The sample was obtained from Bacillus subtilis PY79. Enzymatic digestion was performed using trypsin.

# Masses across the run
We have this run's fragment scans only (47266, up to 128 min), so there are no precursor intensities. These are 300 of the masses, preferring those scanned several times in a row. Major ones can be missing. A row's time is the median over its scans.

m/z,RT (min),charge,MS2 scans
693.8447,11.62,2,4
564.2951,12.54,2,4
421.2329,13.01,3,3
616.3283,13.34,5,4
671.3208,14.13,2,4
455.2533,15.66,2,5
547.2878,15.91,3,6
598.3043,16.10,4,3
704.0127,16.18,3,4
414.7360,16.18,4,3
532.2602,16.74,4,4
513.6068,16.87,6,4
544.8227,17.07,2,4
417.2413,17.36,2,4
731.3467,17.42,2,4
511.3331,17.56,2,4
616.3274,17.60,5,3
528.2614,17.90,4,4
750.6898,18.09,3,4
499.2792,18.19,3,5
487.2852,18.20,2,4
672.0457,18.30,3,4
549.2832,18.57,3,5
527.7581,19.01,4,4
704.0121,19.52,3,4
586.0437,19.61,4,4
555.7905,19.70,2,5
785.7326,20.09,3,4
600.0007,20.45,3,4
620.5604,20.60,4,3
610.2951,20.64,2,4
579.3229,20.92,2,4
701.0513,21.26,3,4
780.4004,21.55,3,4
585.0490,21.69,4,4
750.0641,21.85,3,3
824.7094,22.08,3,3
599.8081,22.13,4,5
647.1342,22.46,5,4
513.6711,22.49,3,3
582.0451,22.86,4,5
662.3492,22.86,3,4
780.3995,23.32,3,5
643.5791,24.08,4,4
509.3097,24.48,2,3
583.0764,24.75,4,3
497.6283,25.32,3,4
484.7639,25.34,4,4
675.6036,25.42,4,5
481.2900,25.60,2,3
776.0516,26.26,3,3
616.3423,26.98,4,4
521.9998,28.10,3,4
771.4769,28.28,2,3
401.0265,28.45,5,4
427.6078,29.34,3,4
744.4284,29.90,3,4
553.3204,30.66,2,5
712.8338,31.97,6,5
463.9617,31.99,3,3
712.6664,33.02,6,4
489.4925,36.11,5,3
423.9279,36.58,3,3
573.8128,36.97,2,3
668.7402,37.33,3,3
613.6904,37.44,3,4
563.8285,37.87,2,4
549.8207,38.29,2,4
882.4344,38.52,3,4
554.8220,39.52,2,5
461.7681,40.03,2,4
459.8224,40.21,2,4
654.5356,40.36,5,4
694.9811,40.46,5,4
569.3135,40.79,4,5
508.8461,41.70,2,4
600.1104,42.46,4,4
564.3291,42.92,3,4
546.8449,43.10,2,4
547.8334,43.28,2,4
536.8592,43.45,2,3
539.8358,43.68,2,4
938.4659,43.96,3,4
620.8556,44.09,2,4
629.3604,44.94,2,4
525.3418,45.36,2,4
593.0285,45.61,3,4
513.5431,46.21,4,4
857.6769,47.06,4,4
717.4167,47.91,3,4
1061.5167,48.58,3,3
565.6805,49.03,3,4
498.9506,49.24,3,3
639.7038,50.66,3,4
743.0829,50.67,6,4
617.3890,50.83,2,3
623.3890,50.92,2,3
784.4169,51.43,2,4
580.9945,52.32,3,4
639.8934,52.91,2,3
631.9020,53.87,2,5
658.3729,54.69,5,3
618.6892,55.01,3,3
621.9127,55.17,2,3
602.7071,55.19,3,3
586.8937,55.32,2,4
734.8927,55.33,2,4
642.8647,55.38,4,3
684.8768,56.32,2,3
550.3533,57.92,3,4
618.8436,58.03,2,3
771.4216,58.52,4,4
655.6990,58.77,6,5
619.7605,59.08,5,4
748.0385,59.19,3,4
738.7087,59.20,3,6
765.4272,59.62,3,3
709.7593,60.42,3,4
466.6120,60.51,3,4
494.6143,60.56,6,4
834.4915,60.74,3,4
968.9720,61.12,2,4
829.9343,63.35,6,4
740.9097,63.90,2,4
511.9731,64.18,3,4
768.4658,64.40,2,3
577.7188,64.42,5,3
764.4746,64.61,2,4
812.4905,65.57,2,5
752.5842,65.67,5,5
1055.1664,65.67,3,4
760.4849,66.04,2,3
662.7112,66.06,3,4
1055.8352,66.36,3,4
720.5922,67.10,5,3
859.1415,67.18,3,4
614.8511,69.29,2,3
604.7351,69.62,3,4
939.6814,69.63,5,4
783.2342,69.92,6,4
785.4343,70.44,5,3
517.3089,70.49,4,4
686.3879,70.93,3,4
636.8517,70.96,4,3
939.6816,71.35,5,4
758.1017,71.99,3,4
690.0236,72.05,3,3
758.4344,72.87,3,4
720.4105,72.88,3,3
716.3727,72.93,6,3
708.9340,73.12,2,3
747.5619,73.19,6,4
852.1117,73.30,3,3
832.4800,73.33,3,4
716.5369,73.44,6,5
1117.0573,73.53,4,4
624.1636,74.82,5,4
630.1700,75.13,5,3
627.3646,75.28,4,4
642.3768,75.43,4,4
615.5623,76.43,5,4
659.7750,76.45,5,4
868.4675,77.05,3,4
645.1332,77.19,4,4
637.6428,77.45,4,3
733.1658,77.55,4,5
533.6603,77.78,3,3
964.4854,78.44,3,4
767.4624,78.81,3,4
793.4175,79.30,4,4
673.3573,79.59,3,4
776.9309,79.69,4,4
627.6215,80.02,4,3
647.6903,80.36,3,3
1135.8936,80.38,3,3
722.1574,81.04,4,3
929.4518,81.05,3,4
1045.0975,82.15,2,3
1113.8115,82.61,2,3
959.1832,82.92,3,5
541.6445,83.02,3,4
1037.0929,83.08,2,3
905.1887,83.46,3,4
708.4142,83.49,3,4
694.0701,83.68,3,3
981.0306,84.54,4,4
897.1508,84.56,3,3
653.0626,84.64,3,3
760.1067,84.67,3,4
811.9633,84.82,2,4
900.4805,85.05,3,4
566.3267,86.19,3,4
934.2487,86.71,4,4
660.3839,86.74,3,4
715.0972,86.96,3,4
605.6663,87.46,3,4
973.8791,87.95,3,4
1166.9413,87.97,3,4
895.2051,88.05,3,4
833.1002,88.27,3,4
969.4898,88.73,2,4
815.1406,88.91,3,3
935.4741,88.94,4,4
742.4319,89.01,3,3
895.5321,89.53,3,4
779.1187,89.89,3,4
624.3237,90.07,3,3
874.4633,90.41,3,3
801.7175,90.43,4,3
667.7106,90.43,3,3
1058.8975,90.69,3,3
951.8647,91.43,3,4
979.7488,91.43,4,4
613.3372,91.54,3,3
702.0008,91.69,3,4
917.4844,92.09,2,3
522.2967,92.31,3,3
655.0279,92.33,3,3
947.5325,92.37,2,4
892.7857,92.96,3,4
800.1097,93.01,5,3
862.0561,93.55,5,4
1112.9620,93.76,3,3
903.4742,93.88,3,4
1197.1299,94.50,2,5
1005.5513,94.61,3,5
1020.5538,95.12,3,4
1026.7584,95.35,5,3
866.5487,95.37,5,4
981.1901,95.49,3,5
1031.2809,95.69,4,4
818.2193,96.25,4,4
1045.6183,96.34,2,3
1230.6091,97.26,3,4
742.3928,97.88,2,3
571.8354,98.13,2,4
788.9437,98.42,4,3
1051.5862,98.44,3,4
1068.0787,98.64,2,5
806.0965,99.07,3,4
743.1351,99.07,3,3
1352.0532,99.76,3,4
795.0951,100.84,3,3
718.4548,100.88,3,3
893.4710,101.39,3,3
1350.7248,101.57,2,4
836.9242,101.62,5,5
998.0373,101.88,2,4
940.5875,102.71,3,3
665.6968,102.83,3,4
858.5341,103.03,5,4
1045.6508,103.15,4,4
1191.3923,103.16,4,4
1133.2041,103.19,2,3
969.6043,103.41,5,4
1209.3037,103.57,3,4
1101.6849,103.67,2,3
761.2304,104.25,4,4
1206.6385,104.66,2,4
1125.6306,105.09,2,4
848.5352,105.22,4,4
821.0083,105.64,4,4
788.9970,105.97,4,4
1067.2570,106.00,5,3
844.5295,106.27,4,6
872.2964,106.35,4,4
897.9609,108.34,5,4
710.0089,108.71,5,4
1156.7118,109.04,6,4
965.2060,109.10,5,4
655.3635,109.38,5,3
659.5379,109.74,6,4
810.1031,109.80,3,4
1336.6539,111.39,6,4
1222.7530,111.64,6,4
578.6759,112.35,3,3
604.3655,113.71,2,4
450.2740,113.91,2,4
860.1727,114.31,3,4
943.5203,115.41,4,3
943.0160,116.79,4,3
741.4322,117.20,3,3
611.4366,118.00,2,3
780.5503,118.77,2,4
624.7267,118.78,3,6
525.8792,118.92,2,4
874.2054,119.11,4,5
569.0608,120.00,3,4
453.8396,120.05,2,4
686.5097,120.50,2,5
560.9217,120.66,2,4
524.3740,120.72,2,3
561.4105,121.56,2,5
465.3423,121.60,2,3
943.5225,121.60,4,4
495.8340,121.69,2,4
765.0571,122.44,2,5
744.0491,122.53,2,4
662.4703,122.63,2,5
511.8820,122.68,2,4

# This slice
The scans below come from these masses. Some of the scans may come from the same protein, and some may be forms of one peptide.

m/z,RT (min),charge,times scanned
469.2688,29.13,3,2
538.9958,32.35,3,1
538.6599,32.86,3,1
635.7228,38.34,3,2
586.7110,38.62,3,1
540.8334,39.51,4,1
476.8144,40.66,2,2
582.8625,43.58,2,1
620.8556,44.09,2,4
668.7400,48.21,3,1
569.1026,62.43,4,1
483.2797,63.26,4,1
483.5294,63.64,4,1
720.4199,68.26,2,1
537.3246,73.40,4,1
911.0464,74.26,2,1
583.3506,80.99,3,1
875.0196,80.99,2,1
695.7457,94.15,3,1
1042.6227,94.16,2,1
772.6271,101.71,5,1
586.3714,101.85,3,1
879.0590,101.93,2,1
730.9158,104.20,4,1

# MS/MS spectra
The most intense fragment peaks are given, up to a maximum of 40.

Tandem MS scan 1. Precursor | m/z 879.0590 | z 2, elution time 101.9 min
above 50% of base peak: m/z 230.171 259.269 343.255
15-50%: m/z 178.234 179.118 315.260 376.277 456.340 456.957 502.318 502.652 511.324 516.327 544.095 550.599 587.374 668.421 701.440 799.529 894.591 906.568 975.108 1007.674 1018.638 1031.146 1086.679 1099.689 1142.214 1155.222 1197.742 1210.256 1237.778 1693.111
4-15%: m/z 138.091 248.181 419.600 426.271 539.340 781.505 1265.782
Assignments:
| m/z | ion |
|---|---|
| 376.277 | y1 +K[TMT6plex] |
| 343.255 | b1 +[TMT6plex]-L |
| 456.340 | b2 +L |
| 668.421 | b4 +PD |
| 781.505 | b5 +L |
| 894.591 | b6 +L |
| 1007.674 | b7 +L |
| 587.374 | y3-CH4SO |
| 799.529 | y5-CH4SO |
| 1237.778 | y9-CH4SO |
| 315.260 | a1 |
| 230.171 | tag ion |
Match: [TMT6plex]-LLPDLLLVM[Oxidation]QK[TMT6plex] [90%]

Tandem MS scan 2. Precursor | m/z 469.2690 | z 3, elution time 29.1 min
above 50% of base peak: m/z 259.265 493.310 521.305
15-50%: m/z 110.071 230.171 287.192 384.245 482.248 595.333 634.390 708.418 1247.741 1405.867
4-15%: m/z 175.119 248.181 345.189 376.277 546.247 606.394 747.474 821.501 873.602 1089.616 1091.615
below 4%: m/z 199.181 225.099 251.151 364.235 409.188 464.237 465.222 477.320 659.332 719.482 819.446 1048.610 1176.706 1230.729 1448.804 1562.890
Assignments:
| m/z | ion |
|---|---|
| 175.119 | y1 +R |
| 409.188 | y3 +SM[Oxidation] |
| 546.247 | y4 +H |
| 659.332 | y5 +I |
| 287.192 | b1 +[TMT6plex]-G |
| 384.245 | b2 +P |
| 521.305 | b3 +H |
| 634.390 | b4 +L |
| 747.474 | b5 +L |
| 345.189 | y3-CH4SO |
| 482.248 | y4-CH4SO |
| 595.333 | y5-CH4SO |
| 708.418 | y6-CH4SO |
| 821.501 | y7-CH4SO |
| 493.310 | a3 |
| 606.394 | a4 |
| 719.482 | a5 |
| 225.099 | int HS |
| 251.151 | int HL |
| 364.235 | int HLL |
| 477.320 | int HLLI |
| 110.071 | imm(H) |
| 230.171 | tag ion |
Match: [TMT6plex]-GPHLLIHSM[Oxidation]R [99%]

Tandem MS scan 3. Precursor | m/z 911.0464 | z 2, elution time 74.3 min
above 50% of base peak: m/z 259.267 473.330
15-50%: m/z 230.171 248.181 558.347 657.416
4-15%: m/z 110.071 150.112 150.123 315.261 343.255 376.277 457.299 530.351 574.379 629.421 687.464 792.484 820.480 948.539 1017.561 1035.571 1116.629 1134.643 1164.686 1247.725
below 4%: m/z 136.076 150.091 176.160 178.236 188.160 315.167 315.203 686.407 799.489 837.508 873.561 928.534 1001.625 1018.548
Assignments:
| m/z | ion |
|---|---|
| 376.277 | y1 +K[TMT6plex] |
| 473.330 | y2 +P |
| 574.379 | y3 +T |
| 687.464 | y4 +L |
| 873.561 | y6 +SV |
| 1001.625 | y7 +Q |
| 1164.686 | y8 +Y |
| 343.255 | b1 +[TMT6plex]-L |
| 457.299 | b2 +N |
| 558.347 | b3 +T |
| 657.416 | b4 +V |
| 820.480 | b5 +Y |
| 948.539 | b6 +Q |
| 1035.571 | b7 +S |
| 1134.643 | b8 +V |
| 1247.725 | b9 +L |
| 1017.561 | b7-H2O |
| 1018.548 | b7-NH3 |
| 1116.629 | b8-H2O |
| 315.261 | a1 |
| 530.351 | a3 |
| 629.421 | a4 |
| 792.484 | a5 |
| 315.167 | int NTV |
| 136.076 | imm(Y) |
| 230.171 | tag ion |
Match: [TMT6plex]-LNTVYQSVLTPK[TMT6plex] [99%]

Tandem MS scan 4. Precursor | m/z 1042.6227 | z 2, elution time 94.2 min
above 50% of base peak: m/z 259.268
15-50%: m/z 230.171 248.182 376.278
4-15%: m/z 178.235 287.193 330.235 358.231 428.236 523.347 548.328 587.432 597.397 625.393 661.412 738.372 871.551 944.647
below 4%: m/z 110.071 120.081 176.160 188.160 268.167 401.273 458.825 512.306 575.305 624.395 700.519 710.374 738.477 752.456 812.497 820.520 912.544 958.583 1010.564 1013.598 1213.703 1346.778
Assignments:
| m/z | ion |
|---|---|
| 376.278 | y1 +K[TMT6plex] |
| 548.328 | y3 +GD |
| 661.412 | y4 +L |
| 871.551 | y6 +PI |
| 958.583 | y7 +S |
| 1346.778 | y11 |
| 287.193 | b1 +[TMT6plex]-G |
| 358.231 | b2 +A |
| 512.306 | b4 +PG |
| 625.393 | b5 +L |
| 738.477 | b6 +I |
| 912.544 | b8 +SS |
| 1013.598 | b9 +T |
| 1213.703 | b11 +LS |
| 330.235 | a2 |
| 597.397 | a5 |
| 268.167 | int PGL |
| 230.171 | tag ion |
Match: [TMT6plex]-GAPGLISSTLSPILGDK[TMT6plex] [99%]

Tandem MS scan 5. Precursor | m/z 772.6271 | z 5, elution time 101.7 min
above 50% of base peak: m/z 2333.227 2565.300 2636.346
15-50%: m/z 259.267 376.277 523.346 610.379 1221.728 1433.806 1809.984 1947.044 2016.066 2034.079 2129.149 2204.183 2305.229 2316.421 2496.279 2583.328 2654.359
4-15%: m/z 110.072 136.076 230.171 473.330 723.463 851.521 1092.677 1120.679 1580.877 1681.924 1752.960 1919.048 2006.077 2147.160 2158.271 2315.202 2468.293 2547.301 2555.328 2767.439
Assignments:
| m/z | ion |
|---|---|
| 376.277 | y1 +K[TMT6plex] |
| 523.346 | y2 +F |
| 610.379 | y3 +S |
| 723.463 | y4 +L |
| 851.521 | y6 +GA |
| 1120.679 | b6 |
| 1221.728 | b7 +T |
| 1433.806 | b9 +PD |
| 1580.877 | b10 +F |
| 1681.924 | b11 +T |
| 1752.960 | b12 +A |
| 1809.984 | b13 +G |
| 1947.044 | b14 +H |
| 2034.079 | b15 +S |
| 2147.160 | b16 +L |
| 2204.183 | b17 +G |
| 2333.227 | b18 +E |
| 2496.279 | b19 +Y |
| 2583.328 | b20 +S |
| 2654.359 | b21 +A |
| 2767.439 | b22 +L |
| 2016.066 | b15-H2O |
| 2129.149 | b16-H2O |
| 2315.202 | b18-H2O |
| 2565.300 | b20-H2O |
| 2636.346 | b21-H2O |
| 1919.048 | a14 |
| 2006.077 | a15 |
| 2305.229 | a18 |
| 2468.293 | a19 |
| 2555.328 | a20 |
| 110.072 | imm(H) |
| 136.076 | imm(Y) |
| 230.171 | tag ion |
Match: [TMT6plex]-FK[TMT6plex]ESGITPDFTAGHSLGEYSALVAAGALSFK[TMT6plex] [99%]

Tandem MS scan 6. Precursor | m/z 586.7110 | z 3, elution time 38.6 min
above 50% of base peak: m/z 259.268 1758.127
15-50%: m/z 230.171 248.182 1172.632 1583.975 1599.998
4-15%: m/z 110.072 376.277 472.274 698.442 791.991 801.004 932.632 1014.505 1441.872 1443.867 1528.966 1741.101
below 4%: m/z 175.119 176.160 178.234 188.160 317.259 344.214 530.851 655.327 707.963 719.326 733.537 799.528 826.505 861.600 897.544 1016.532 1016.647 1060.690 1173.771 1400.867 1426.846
Assignments:
| m/z | ion |
|---|---|
| 376.277 | y1 +K[TMT6plex] |
| 733.537 | y2 +K[TMT6plex] |
| 861.600 | y3 +Q |
| 932.632 | y4 +A |
| 1060.690 | y5 +Q |
| 530.851 | y5^2+ |
| 1173.771 | y6 +I |
| 707.963 | y8^2+ +QL |
| 344.214 | b1 +[TMT6plex]-N |
| 472.274 | b2 +Q |
| 698.442 | b4 +LI |
| 826.505 | b5 +Q |
| 897.544 | b6 +A |
| 1758.127 | parent |
| 230.171 | tag ion |
Match: [TMT6plex]-NQLIQAQK[TMT6plex]K[TMT6plex] [90%]

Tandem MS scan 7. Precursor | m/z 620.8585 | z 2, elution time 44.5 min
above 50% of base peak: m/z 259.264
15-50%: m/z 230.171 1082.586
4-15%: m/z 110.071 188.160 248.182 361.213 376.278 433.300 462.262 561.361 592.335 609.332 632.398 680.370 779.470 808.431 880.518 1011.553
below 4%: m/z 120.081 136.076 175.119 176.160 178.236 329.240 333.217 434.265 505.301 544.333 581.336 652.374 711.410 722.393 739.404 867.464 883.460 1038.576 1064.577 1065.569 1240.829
Assignments:
| m/z | ion |
|---|---|
| 376.278 | y1 +K[TMT6plex] |
| 433.300 | y2 +G |
| 561.361 | y3 +Q |
| 632.398 | y4 +A |
| 779.470 | y5 +F |
| 880.518 | y6 +T |
| 361.213 | b1 +[TMT6plex]-M |
| 462.262 | b2 +T |
| 609.332 | b3 +F |
| 680.370 | b4 +A |
| 808.431 | b5 +Q |
| 544.333 | y3-NH3 |
| 333.217 | a1 |
| 434.265 | a2 |
| 581.336 | a3 |
| 652.374 | a4 |
| 120.081 | imm(F) |
| 230.171 | tag ion |
Match: [TMT6plex]-MTFAQGK[TMT6plex] [99%]

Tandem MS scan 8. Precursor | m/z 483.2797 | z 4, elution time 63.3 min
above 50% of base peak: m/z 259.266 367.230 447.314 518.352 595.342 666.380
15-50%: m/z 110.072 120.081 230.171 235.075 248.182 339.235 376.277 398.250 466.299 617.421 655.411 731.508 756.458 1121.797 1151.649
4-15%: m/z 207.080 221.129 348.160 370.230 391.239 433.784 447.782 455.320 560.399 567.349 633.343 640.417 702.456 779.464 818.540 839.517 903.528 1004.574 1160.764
Assignments:
| m/z | ion |
|---|---|
| 376.277 | y1 +K[TMT6plex] |
| 447.314 | y2 +A |
| 518.352 | y3 +A |
| 655.411 | y4 +H |
| 756.458 | y5 +T |
| 903.528 | y6 +F |
| 1004.574 | y7 +T |
| 1151.649 | y8 +F |
| 367.230 | b1 +[TMT6plex]-H |
| 466.299 | b2 +V |
| 595.342 | b3 +E |
| 666.380 | b4 +A |
| 779.464 | b5 +L |
| 339.235 | a1 |
| 567.349 | a3 |
| 110.072 | imm(H) |
| 120.081 | imm(F) |
| 230.171 | tag ion |
Match: [TMT6plex]-HVEALFTFTHAAK[TMT6plex] [99%]

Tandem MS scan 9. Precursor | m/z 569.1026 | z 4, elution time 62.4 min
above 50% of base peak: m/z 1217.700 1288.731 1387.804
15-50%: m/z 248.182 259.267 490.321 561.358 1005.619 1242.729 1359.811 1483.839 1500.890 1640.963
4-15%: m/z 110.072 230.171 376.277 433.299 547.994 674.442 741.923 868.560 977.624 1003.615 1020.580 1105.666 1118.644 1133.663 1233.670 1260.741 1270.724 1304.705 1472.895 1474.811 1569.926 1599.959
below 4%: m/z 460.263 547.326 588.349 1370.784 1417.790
Assignments:
| m/z | ion |
|---|---|
| 376.277 | y1 +K[TMT6plex] |
| 433.299 | y2 +G |
| 490.321 | y3 +G |
| 561.358 | y4 +A |
| 674.442 | y5 +I |
| 868.560 | b5 |
| 1005.619 | b6 +H |
| 1217.700 | b8 +PD |
| 1288.731 | b9 +A |
| 1387.804 | b10 +V |
| 1500.890 | b11 +L |
| 1599.959 | b12 +V |
| 1270.724 | b9-H2O |
| 1370.784 | b10-NH3 |
| 977.624 | a6 |
| 1260.741 | a9 |
| 1359.811 | a10 |
| 1472.895 | a11 |
| 110.072 | imm(H) |
| 230.171 | tag ion |
Match: [TMT6plex]-RILQQHPDAVLVIAGGK[TMT6plex] [99%]

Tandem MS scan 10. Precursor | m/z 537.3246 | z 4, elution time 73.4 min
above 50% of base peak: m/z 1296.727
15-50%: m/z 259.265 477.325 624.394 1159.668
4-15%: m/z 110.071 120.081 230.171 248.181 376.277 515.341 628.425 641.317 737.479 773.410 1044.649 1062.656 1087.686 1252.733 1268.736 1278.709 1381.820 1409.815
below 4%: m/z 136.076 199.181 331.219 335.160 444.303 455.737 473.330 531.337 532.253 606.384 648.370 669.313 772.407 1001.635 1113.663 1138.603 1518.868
Assignments:
| m/z | ion |
|---|---|
| 376.277 | y1 +K[TMT6plex] |
| 477.325 | y2 +T |
| 624.394 | y3 +F |
| 737.479 | y4 +I |
| 1518.868 | y10 |
| 331.219 | b1 +[TMT6plex]-T |
| 444.303 | b2 +L |
| 515.341 | b3 +A |
| 628.425 | b4 +L |
| 1044.649 | b7 +PYR |
| 1159.668 | b8 +D |
| 1296.727 | b9 +H |
| 1409.815 | b10 +I |
| 606.384 | y3-H2O |
| 1278.709 | b9-H2O |
| 1268.736 | a9 |
| 1381.820 | a10 |
| 532.253 | int PYRD |
| 669.313 | int PYRDH |
| 110.071 | imm(H) |
| 120.081 | imm(F) |
| 136.076 | imm(Y) |
| 230.171 | tag ion |
Match: [TMT6plex]-TLALPYRDHIIFTK[TMT6plex] [99%]

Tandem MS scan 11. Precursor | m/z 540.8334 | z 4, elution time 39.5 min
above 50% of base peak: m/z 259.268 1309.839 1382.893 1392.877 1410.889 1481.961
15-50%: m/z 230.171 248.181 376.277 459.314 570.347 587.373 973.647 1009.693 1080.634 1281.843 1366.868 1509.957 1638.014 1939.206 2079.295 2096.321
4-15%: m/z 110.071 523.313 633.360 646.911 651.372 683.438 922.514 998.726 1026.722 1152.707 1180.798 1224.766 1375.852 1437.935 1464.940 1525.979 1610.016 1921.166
Assignments:
| m/z | ion |
|---|---|
| 376.277 | y1 +K[TMT6plex] |
| 523.313 | y2 +M[Oxidation] |
| 651.372 | y3 +Q |
| 1026.722 | b5 |
| 1180.798 | b7 +PG |
| 1309.839 | b8 +E |
| 1410.889 | b9 +T |
| 1509.957 | b10 +V |
| 1638.014 | b11 +Q |
| 459.314 | y2-CH4SO |
| 587.373 | y3-CH4SO |
| 633.360 | y3-H2O |
| 1009.693 | b5-NH3 |
| 646.911 | b8-NH3^2+ |
| 1392.877 | b9-H2O |
| 998.726 | a5 |
| 1281.843 | a8 |
| 1382.893 | a9 |
| 1481.961 | a10 |
| 1610.016 | a11 |
| 230.171 | tag ion |
Match: [TMT6plex]-RLIGK[TMT6plex]PGETVQM[Oxidation]K[TMT6plex] [99%]

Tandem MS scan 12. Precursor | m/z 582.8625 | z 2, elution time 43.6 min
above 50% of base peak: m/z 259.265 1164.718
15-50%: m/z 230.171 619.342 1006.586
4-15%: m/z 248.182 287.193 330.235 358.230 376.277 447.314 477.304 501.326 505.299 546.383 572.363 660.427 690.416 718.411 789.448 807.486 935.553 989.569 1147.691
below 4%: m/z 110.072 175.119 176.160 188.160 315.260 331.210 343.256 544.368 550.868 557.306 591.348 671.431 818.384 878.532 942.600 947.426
Assignments:
| m/z | ion |
|---|---|
| 376.277 | y1 +K[TMT6plex] |
| 447.314 | y2 +A |
| 546.383 | y3 +V |
| 660.427 | y4 +N |
| 878.532 | y6 +AF |
| 287.193 | b1 +[TMT6plex]-G |
| 358.230 | b2 +A |
| 505.299 | b3 +F |
| 619.342 | b4 +N |
| 718.411 | b5 +V |
| 789.448 | b6 +A |
| 330.235 | a2 |
| 477.304 | a3 |
| 591.348 | a4 |
| 690.416 | a5 |
| 1164.718 | parent |
| 230.171 | tag ion |
Match: [TMT6plex]-GAFNVAK[TMT6plex] [99%]

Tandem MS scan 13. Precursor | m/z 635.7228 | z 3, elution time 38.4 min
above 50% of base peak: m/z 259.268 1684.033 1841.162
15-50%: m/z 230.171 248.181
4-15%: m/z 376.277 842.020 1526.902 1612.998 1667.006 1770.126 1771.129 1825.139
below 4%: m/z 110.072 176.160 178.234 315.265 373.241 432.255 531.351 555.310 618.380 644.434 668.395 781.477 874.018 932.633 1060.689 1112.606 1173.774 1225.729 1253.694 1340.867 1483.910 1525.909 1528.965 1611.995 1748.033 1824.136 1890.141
Compared with scan 6, the neutral mass is about 147.04 Da heavier. Shared peaks include that scan's y1, y4, y5 and y6.
Assignments:
| m/z | ion |
|---|---|
| 376.277 | y1 +K[TMT6plex] |
| 932.633 | y4 +AQK[TMT6plex] |
| 1060.689 | y5 +Q |
| 1173.774 | y6 +I |
| 1528.965 | y9 +NQL |
| 555.310 | b3-CH4SO |
| 668.395 | b4-CH4SO |
| 781.477 | b5-CH4SO |
| 230.171 | tag ion |
Match: [TMT6plex]-M[Oxidation]NQLIQAQK[TMT6plex]K[TMT6plex] [90%]

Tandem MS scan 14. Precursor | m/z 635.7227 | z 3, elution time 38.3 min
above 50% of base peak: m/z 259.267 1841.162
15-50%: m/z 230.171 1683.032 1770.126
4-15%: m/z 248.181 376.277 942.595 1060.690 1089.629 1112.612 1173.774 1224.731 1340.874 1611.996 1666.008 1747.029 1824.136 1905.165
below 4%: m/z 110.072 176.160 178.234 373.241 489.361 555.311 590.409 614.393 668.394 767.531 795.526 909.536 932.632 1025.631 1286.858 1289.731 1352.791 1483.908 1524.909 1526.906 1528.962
The same precursor as scan 13 and at about the same time. Recurring here: scan 13's y1, y4, y5, y6 and y9.
Assignments:
| m/z | ion |
|---|---|
| 376.277 | y1 +K[TMT6plex] |
| 932.632 | y4 +AQK[TMT6plex] |
| 1060.690 | y5 +Q |
| 1173.774 | y6 +I |
| 1286.858 | y7 +L |
| 1528.962 | y9 +NQ |
| 555.311 | b3-CH4SO |
| 668.394 | b4-CH4SO |
| 909.536 | b6-CH4SO |
| 614.393 | parent-CH4SO^3+ |
| 1905.165 | parent |
| 230.171 | tag ion |
Match: [TMT6plex]-M[Oxidation]NQLIQAQK[TMT6plex]K[TMT6plex] [90%]

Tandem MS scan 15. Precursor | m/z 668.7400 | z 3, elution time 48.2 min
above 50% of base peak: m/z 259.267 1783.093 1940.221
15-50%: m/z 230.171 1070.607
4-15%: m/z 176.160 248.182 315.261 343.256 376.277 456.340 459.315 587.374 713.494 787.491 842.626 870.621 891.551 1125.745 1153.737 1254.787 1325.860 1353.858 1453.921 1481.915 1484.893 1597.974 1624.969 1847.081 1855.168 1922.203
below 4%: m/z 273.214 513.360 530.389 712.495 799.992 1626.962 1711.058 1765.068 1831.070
Relative to scan 11, this peptide measures about 156.11 Da lighter. Shared peaks include that scan's y1. Moved by the same mass: scan 11's b5 to 870.621 (b4 here), b8 to 1153.737 (b7 here), b9 to 1254.787 (b8 here), b10 to 1353.858 (b9 here), b11 to 1481.915 (b10 here).
Assignments:
| m/z | ion |
|---|---|
| 376.277 | y1 +K[TMT6plex] |
| 343.256 | b1 +[TMT6plex]-L |
| 456.340 | b2 +I |
| 513.360 | b3 +G |
| 870.621 | b4 +K[TMT6plex] |
| 1153.737 | b7 +PGE |
| 1254.787 | b8 +T |
| 1353.858 | b9 +V |
| 1481.915 | b10 +Q |
| 459.315 | y2-CH4SO |
| 587.374 | y3-CH4SO |
| 787.491 | y5-CH4SO |
| 1070.607 | y8-CH4SO |
| 1484.893 | y10-CH4SO |
| 1597.974 | y11-CH4SO |
| 315.261 | a1 |
| 842.626 | a4 |
| 1125.745 | a7 |
| 1325.860 | a9 |
| 1453.921 | a10 |
| 230.171 | tag ion |
Match: [TMT6plex]-LIGK[TMT6plex]PGETVQM[Oxidation]K[TMT6plex] [99%]

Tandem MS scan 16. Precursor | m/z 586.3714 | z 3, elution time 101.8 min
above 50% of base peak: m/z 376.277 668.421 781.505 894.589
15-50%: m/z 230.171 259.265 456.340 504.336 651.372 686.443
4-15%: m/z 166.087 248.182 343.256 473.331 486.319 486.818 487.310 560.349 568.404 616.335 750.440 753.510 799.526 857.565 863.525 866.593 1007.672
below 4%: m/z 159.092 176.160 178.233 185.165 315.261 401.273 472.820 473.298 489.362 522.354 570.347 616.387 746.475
The same neutral mass as scan 1, at another charge and at about the same time. Shared peaks include that scan's b1, b2, b4, b5, b6, b7 and y1.
Assignments:
| m/z | ion |
|---|---|
| 376.277 | y1 +K[TMT6plex] |
| 504.336 | y2 +Q |
| 651.372 | y3 +M[Oxidation] |
| 750.440 | y4 +V |
| 863.525 | y5 +L |
| 343.256 | b1 +[TMT6plex]-L |
| 456.340 | b2 +L |
| 668.421 | b4 +PD |
| 781.505 | b5 +L |
| 894.589 | b6 +L |
| 1007.672 | b7 +L |
| 487.310 | y2-NH3 |
| 686.443 | y4-CH4SO |
| 799.526 | y5-CH4SO |
| 315.261 | a1 |
| 753.510 | a5 |
| 866.593 | a6 |
| 230.171 | tag ion |
Match: [TMT6plex]-LLPDLLLVM[Oxidation]QK[TMT6plex] [99%]

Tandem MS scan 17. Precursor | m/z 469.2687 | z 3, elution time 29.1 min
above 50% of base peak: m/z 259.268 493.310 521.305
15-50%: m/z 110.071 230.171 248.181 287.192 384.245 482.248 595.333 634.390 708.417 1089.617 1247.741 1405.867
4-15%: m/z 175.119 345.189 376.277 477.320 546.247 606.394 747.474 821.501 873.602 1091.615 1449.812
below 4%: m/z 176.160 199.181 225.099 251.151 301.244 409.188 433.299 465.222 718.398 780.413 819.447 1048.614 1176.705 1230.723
The same precursor as scan 2 and at about the same time. Shared peaks include scan 2's b1, b2, b3, b4, b5, y1, y3 and y4.
Assignments:
| m/z | ion |
|---|---|
| 175.119 | y1 +R |
| 409.188 | y3 +SM[Oxidation] |
| 546.247 | y4 +H |
| 287.192 | b1 +[TMT6plex]-G |
| 384.245 | b2 +P |
| 521.305 | b3 +H |
| 634.390 | b4 +L |
| 747.474 | b5 +L |
| 345.189 | y3-CH4SO |
| 482.248 | y4-CH4SO |
| 595.333 | y5-CH4SO |
| 708.417 | y6-CH4SO |
| 821.501 | y7-CH4SO |
| 493.310 | a3 |
| 606.394 | a4 |
| 477.320 | int HLLI |
| 110.071 | imm(H) |
| 230.171 | tag ion |
Match: [TMT6plex]-GPHLLIHSM[Oxidation]R [99%]

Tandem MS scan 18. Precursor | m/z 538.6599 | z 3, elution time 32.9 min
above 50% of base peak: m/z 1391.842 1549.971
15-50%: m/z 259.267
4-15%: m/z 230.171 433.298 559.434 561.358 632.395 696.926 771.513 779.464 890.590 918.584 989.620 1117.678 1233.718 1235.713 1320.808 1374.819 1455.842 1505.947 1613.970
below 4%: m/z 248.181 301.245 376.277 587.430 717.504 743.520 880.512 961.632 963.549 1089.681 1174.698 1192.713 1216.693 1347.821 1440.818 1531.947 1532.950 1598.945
Compared with scan 7, the neutral mass is about 373.26 Da heavier. Recurring here: that scan's y1, y2, y3, y4, y5 and y6.
Assignments:
| m/z | ion |
|---|---|
| 376.277 | y1 +K[TMT6plex] |
| 433.298 | y2 +G |
| 561.358 | y3 +Q |
| 632.395 | y4 +A |
| 779.464 | y5 +F |
| 880.512 | y6 +T |
| 587.430 | b1 +[TMT6plex]-K[TMT6plex] |
| 963.549 | y7-CH4SO |
| 771.513 | b3-CH4SO |
| 918.584 | b4-CH4SO |
| 989.620 | b5-CH4SO |
| 1117.678 | b6-CH4SO |
| 1174.698 | b7-CH4SO |
| 559.434 | a1 |
| 1613.970 | parent |
| 230.171 | tag ion |
Match: [TMT6plex]-K[TMT6plex]M[Oxidation]TFAQGK[TMT6plex] [90%]

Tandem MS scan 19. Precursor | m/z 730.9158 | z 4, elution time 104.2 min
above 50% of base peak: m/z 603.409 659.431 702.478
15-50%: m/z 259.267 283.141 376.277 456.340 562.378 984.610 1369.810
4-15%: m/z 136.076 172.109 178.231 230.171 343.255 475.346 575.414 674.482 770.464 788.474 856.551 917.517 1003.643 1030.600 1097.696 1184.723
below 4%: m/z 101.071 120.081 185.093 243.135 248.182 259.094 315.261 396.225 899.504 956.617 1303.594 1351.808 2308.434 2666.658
Assignments:
| m/z | ion |
|---|---|
| 376.277 | y1 +K[TMT6plex] |
| 475.346 | y2 +V |
| 562.378 | y3 +S |
| 659.431 | y4 +P |
| 788.474 | y5 +E |
| 917.517 | y6 +E |
| 1030.600 | y7 +I |
| 343.255 | b1 +[TMT6plex]-L |
| 456.340 | b2 +L |
| 603.409 | b3 +F |
| 702.478 | b4 +V |
| 856.551 | b6 +PG |
| 984.610 | b7 +Q |
| 1097.696 | b8 +L |
| 1184.723 | b9 +S |
| 1369.810 | b11 +QG |
| 770.464 | y5-H2O |
| 899.504 | y6-H2O |
| 1351.808 | b11-H2O |
| 315.261 | a1 |
| 575.414 | a3 |
| 674.482 | a4 |
| 956.617 | a7 |
| 185.093 | int PS |
| 243.135 | int IE |
| 259.094 | int EE |
| 283.141 | int PGQ |
| 396.225 | int PGQL |
| 101.071 | imm(Q) |
| 120.081 | imm(F) |
| 136.076 | imm(Y) |
| 230.171 | tag ion |
Match: [TMT6plex]-LLFVPGQLSQGAYSSIIEEPSVK[TMT6plex] [99%]

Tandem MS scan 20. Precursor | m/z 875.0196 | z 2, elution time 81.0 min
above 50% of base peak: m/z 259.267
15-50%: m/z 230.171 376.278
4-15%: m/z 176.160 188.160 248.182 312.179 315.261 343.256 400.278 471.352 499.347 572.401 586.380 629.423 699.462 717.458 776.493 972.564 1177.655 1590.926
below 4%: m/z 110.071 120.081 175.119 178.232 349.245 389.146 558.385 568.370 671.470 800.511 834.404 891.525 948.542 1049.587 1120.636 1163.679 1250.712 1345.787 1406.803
Assignments:
| m/z | ion |
|---|---|
| 376.278 | y1 +K[TMT6plex] |
| 572.401 | y3 +PV |
| 629.423 | y4 +G |
| 776.493 | y5 +F |
| 891.525 | y6 +D |
| 948.542 | y7 +G |
| 1049.587 | y8 +T |
| 343.256 | b1 +[TMT6plex]-L |
| 400.278 | b2 +G |
| 499.347 | b3 +V |
| 586.380 | b4 +S |
| 699.462 | b5 +L |
| 800.511 | b6 +T |
| 972.564 | b8 +GD |
| 568.370 | b4-H2O |
| 315.261 | a1 |
| 471.352 | a3 |
| 558.385 | a4 |
| 671.470 | a5 |
| 120.081 | imm(F) |
| 230.171 | tag ion |
Match: [TMT6plex]-LGVSLTGDFGPVK[TMT6plex] at M+1 [99%]

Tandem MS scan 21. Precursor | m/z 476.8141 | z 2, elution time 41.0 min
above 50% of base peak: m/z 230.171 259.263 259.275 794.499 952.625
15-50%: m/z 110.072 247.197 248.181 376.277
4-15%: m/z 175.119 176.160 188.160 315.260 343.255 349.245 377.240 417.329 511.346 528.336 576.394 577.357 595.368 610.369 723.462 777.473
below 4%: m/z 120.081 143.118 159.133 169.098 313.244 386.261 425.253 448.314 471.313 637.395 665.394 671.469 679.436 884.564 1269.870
Assignments:
| m/z | ion |
|---|---|
| 175.119 | y1 +R |
| 610.369 | y6 |
| 343.255 | b1 +[TMT6plex]-L |
| 511.346 | b3 +PA |
| 679.436 | b5 +PA |
| 425.253 | y4-NH3 |
| 315.260 | a1 |
| 230.171 | tag ion |
Match: [TMT6plex]-LPAPAVR [90%]

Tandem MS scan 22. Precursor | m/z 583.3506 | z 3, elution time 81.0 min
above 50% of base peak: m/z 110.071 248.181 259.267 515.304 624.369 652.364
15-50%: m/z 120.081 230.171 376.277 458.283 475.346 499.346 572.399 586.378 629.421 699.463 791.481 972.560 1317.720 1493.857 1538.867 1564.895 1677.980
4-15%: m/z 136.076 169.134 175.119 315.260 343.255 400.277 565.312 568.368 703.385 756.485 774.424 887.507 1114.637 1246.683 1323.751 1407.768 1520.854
Assignments:
| m/z | ion |
|---|---|
| 376.277 | y1 +K[TMT6plex] |
| 475.346 | y2 +V |
| 572.399 | y3 +P |
| 629.421 | y4 +G |
| 343.255 | b1 +[TMT6plex]-L |
| 400.277 | b2 +G |
| 499.346 | b3 +V |
| 586.378 | b4 +S |
| 699.463 | b5 +L |
| 972.560 | b8 +TGD |
| 568.368 | b4-H2O |
| 315.260 | a1 |
| 120.081 | imm(F) |
| 230.171 | tag ion |
Match: [TMT6plex]-LGVSLTGDFGPVK[TMT6plex] [99%]

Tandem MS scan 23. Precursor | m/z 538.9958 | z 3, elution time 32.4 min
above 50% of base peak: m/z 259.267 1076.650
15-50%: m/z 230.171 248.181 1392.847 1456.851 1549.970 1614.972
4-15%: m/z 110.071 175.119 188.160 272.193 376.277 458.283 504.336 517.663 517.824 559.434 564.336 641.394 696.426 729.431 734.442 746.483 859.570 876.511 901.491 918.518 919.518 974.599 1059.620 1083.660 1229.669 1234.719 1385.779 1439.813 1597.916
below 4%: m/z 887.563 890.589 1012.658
Assignments: no ion series assigned
Match: no confident match

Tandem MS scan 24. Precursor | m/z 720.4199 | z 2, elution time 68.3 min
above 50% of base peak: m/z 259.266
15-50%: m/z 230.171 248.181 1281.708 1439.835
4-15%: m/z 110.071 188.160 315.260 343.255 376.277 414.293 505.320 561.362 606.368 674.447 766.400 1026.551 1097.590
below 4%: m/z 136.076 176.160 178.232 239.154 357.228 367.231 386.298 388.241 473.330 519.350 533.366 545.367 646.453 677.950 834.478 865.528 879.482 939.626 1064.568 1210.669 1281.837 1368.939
Assignments:
| m/z | ion |
|---|---|
| 376.277 | y1 +K[TMT6plex] |
| 505.320 | y2 +E |
| 606.368 | y3 +T |
| 766.400 | y4 +C[Carbamidomethyl] |
| 879.482 | y5 +I |
| 1026.551 | y6 +F |
| 1097.590 | y7 +A |
| 343.255 | b1 +[TMT6plex]-L |
| 414.293 | b2 +A |
| 561.362 | b3 +F |
| 674.447 | b4 +I |
| 834.478 | b5 +C[Carbamidomethyl] |
| 1064.568 | b7 +TE |
| 315.260 | a1 |
| 386.298 | a2 |
| 533.366 | a3 |
| 646.453 | a4 |
| 1439.835 | parent |
| 230.171 | tag ion |
Match: [TMT6plex]-LAFIC[Carbamidomethyl]TEK[TMT6plex] [99%]

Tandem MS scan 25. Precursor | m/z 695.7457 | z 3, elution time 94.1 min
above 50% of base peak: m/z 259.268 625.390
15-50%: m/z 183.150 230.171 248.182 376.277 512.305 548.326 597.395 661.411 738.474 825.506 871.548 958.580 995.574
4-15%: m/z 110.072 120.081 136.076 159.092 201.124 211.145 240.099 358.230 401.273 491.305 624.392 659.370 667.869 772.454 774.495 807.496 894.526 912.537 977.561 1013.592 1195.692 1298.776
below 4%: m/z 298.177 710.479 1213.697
Assignments:
| m/z | ion |
|---|---|
| 376.277 | y1 +K[TMT6plex] |
| 491.305 | y2 +D |
| 548.326 | y3 +G |
| 661.411 | y4 +L |
| 774.495 | y5 +I |
| 871.548 | y6 +P |
| 958.580 | y7 +S |
| 358.230 | b2 +[TMT6plex]-GA |
| 512.305 | b4 +PG |
| 625.390 | b5 +L |
| 738.474 | b6 +I |
| 825.506 | b7 +S |
| 912.537 | b8 +S |
| 1013.592 | b9 +T |
| 1213.697 | b11 +LS |
| 807.496 | b7-H2O |
| 894.526 | b8-H2O |
| 995.574 | b9-H2O |
| 1195.692 | b11-H2O |
| 597.395 | a5 |
| 710.479 | a6 |
| 183.150 | int PI-CO |
| 201.124 | int IS |
| 211.145 | int PI |
| 298.177 | int LSP |
| 230.171 | tag ion |
Match: [TMT6plex]-GAPGLISSTLSPILGDK[TMT6plex] at M+1 [90%]

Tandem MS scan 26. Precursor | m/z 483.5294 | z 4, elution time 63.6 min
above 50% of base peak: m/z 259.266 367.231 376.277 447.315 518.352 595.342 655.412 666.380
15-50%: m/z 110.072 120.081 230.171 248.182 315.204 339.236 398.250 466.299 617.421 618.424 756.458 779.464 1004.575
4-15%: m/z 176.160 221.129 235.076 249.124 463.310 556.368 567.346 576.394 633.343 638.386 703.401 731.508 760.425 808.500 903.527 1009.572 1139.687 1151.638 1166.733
Assignments:
| m/z | ion |
|---|---|
| 376.277 | y1 +K[TMT6plex] |
| 447.315 | y2 +A |
| 518.352 | y3 +A |
| 655.412 | y4 +H |
| 756.458 | y5 +T |
| 903.527 | y6 +F |
| 1004.575 | y7 +T |
| 1151.638 | y8 +F |
| 367.231 | b1 +[TMT6plex]-H |
| 466.299 | b2 +V |
| 595.342 | b3 +E |
| 666.380 | b4 +A |
| 779.464 | b5 +L |
| 638.386 | y4-NH3 |
| 1009.572 | b7-H2O |
| 339.236 | a1 |
| 567.346 | a3 |
| 221.129 | int FT-CO |
| 249.124 | int FT |
| 110.072 | imm(H) |
| 120.081 | imm(F) |
| 230.171 | tag ion |
Match: [TMT6plex]-HVEALFTFTHAAK[TMT6plex] at M+1 [99%]

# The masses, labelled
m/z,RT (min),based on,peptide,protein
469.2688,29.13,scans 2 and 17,[TMT6plex]-GPHLLIHSM[Oxidation]R,ytcC
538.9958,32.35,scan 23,unknown,-
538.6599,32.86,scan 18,[TMT6plex]-K[TMT6plex]M[Oxidation]TFAQGK[TMT6plex],ytcC
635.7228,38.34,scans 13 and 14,[TMT6plex]-M[Oxidation]NQLIQAQK[TMT6plex]K[TMT6plex],cggR
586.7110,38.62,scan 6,[TMT6plex]-NQLIQAQK[TMT6plex]K[TMT6plex],cggR
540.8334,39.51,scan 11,[TMT6plex]-RLIGK[TMT6plex]PGETVQM[Oxidation]K[TMT6plex],sipT
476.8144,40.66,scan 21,[TMT6plex]-LPAPAVR,ytcC
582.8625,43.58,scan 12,[TMT6plex]-GAFNVAK[TMT6plex],opuD
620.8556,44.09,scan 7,[TMT6plex]-MTFAQGK[TMT6plex],ytcC
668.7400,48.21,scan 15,[TMT6plex]-LIGK[TMT6plex]PGETVQM[Oxidation]K[TMT6plex],sipT
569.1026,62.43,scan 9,[TMT6plex]-RILQQHPDAVLVIAGGK[TMT6plex],ytcC
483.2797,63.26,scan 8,[TMT6plex]-HVEALFTFTHAAK[TMT6plex],ytcC
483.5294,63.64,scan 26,[TMT6plex]-HVEALFTFTHAAK[TMT6plex] at M+1,ytcC
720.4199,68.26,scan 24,[TMT6plex]-LAFIC[Carbamidomethyl]TEK[TMT6plex],ytcC
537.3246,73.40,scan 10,[TMT6plex]-TLALPYRDHIIFTK[TMT6plex],ytcC
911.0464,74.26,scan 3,[TMT6plex]-LNTVYQSVLTPK[TMT6plex],ytcC
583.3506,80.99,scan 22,[TMT6plex]-LGVSLTGDFGPVK[TMT6plex],sipT
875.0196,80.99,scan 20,[TMT6plex]-LGVSLTGDFGPVK[TMT6plex] at M+1,sipT
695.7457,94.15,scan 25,[TMT6plex]-GAPGLISSTLSPILGDK[TMT6plex] at M+1,opuD
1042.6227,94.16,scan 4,[TMT6plex]-GAPGLISSTLSPILGDK[TMT6plex],opuD
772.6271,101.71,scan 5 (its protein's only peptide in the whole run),[TMT6plex]-FK[TMT6plex]ESGITPDFTAGHSLGEYSALVAAGALSFK[TMT6plex],fabD (rests on one peptide)
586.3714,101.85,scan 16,[TMT6plex]-LLPDLLLVM[Oxidation]QK[TMT6plex],cggR
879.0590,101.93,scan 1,[TMT6plex]-LLPDLLLVM[Oxidation]QK[TMT6plex],cggR
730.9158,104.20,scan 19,[TMT6plex]-LLFVPGQLSQGAYSSIIEEPSVK[TMT6plex],cggR

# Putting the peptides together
- Scans 1, 6, 13, 14, 16 and 19: 4 peptides of Central glycolytic genes regulator (cggR, O32253). These scans cover residues 1-21 and 203-225 of its 340 residues.
- Scans 2, 3, 7, 8, 9, 10, 17, 18, 21, 24 and 26: 9 peptides of Putative glycosyltransferase YtcC (ytcC, O34413). These scans cover residues 3-17, 117-124, 205-231, 247-260, 355-367 and 369-380 of its 407 residues.
- Scans 4, 12 and 25: 2 peptides of Glycine betaine transporter OpuD (opuD, P54417). These scans cover residues 161-177 and 373-379 of its 512 residues.
- Scans 11, 15, 20 and 22: 3 peptides of Signal peptidase I T (sipT, P71013). These scans cover residues 94-106 and 132-144 of its 193 residues.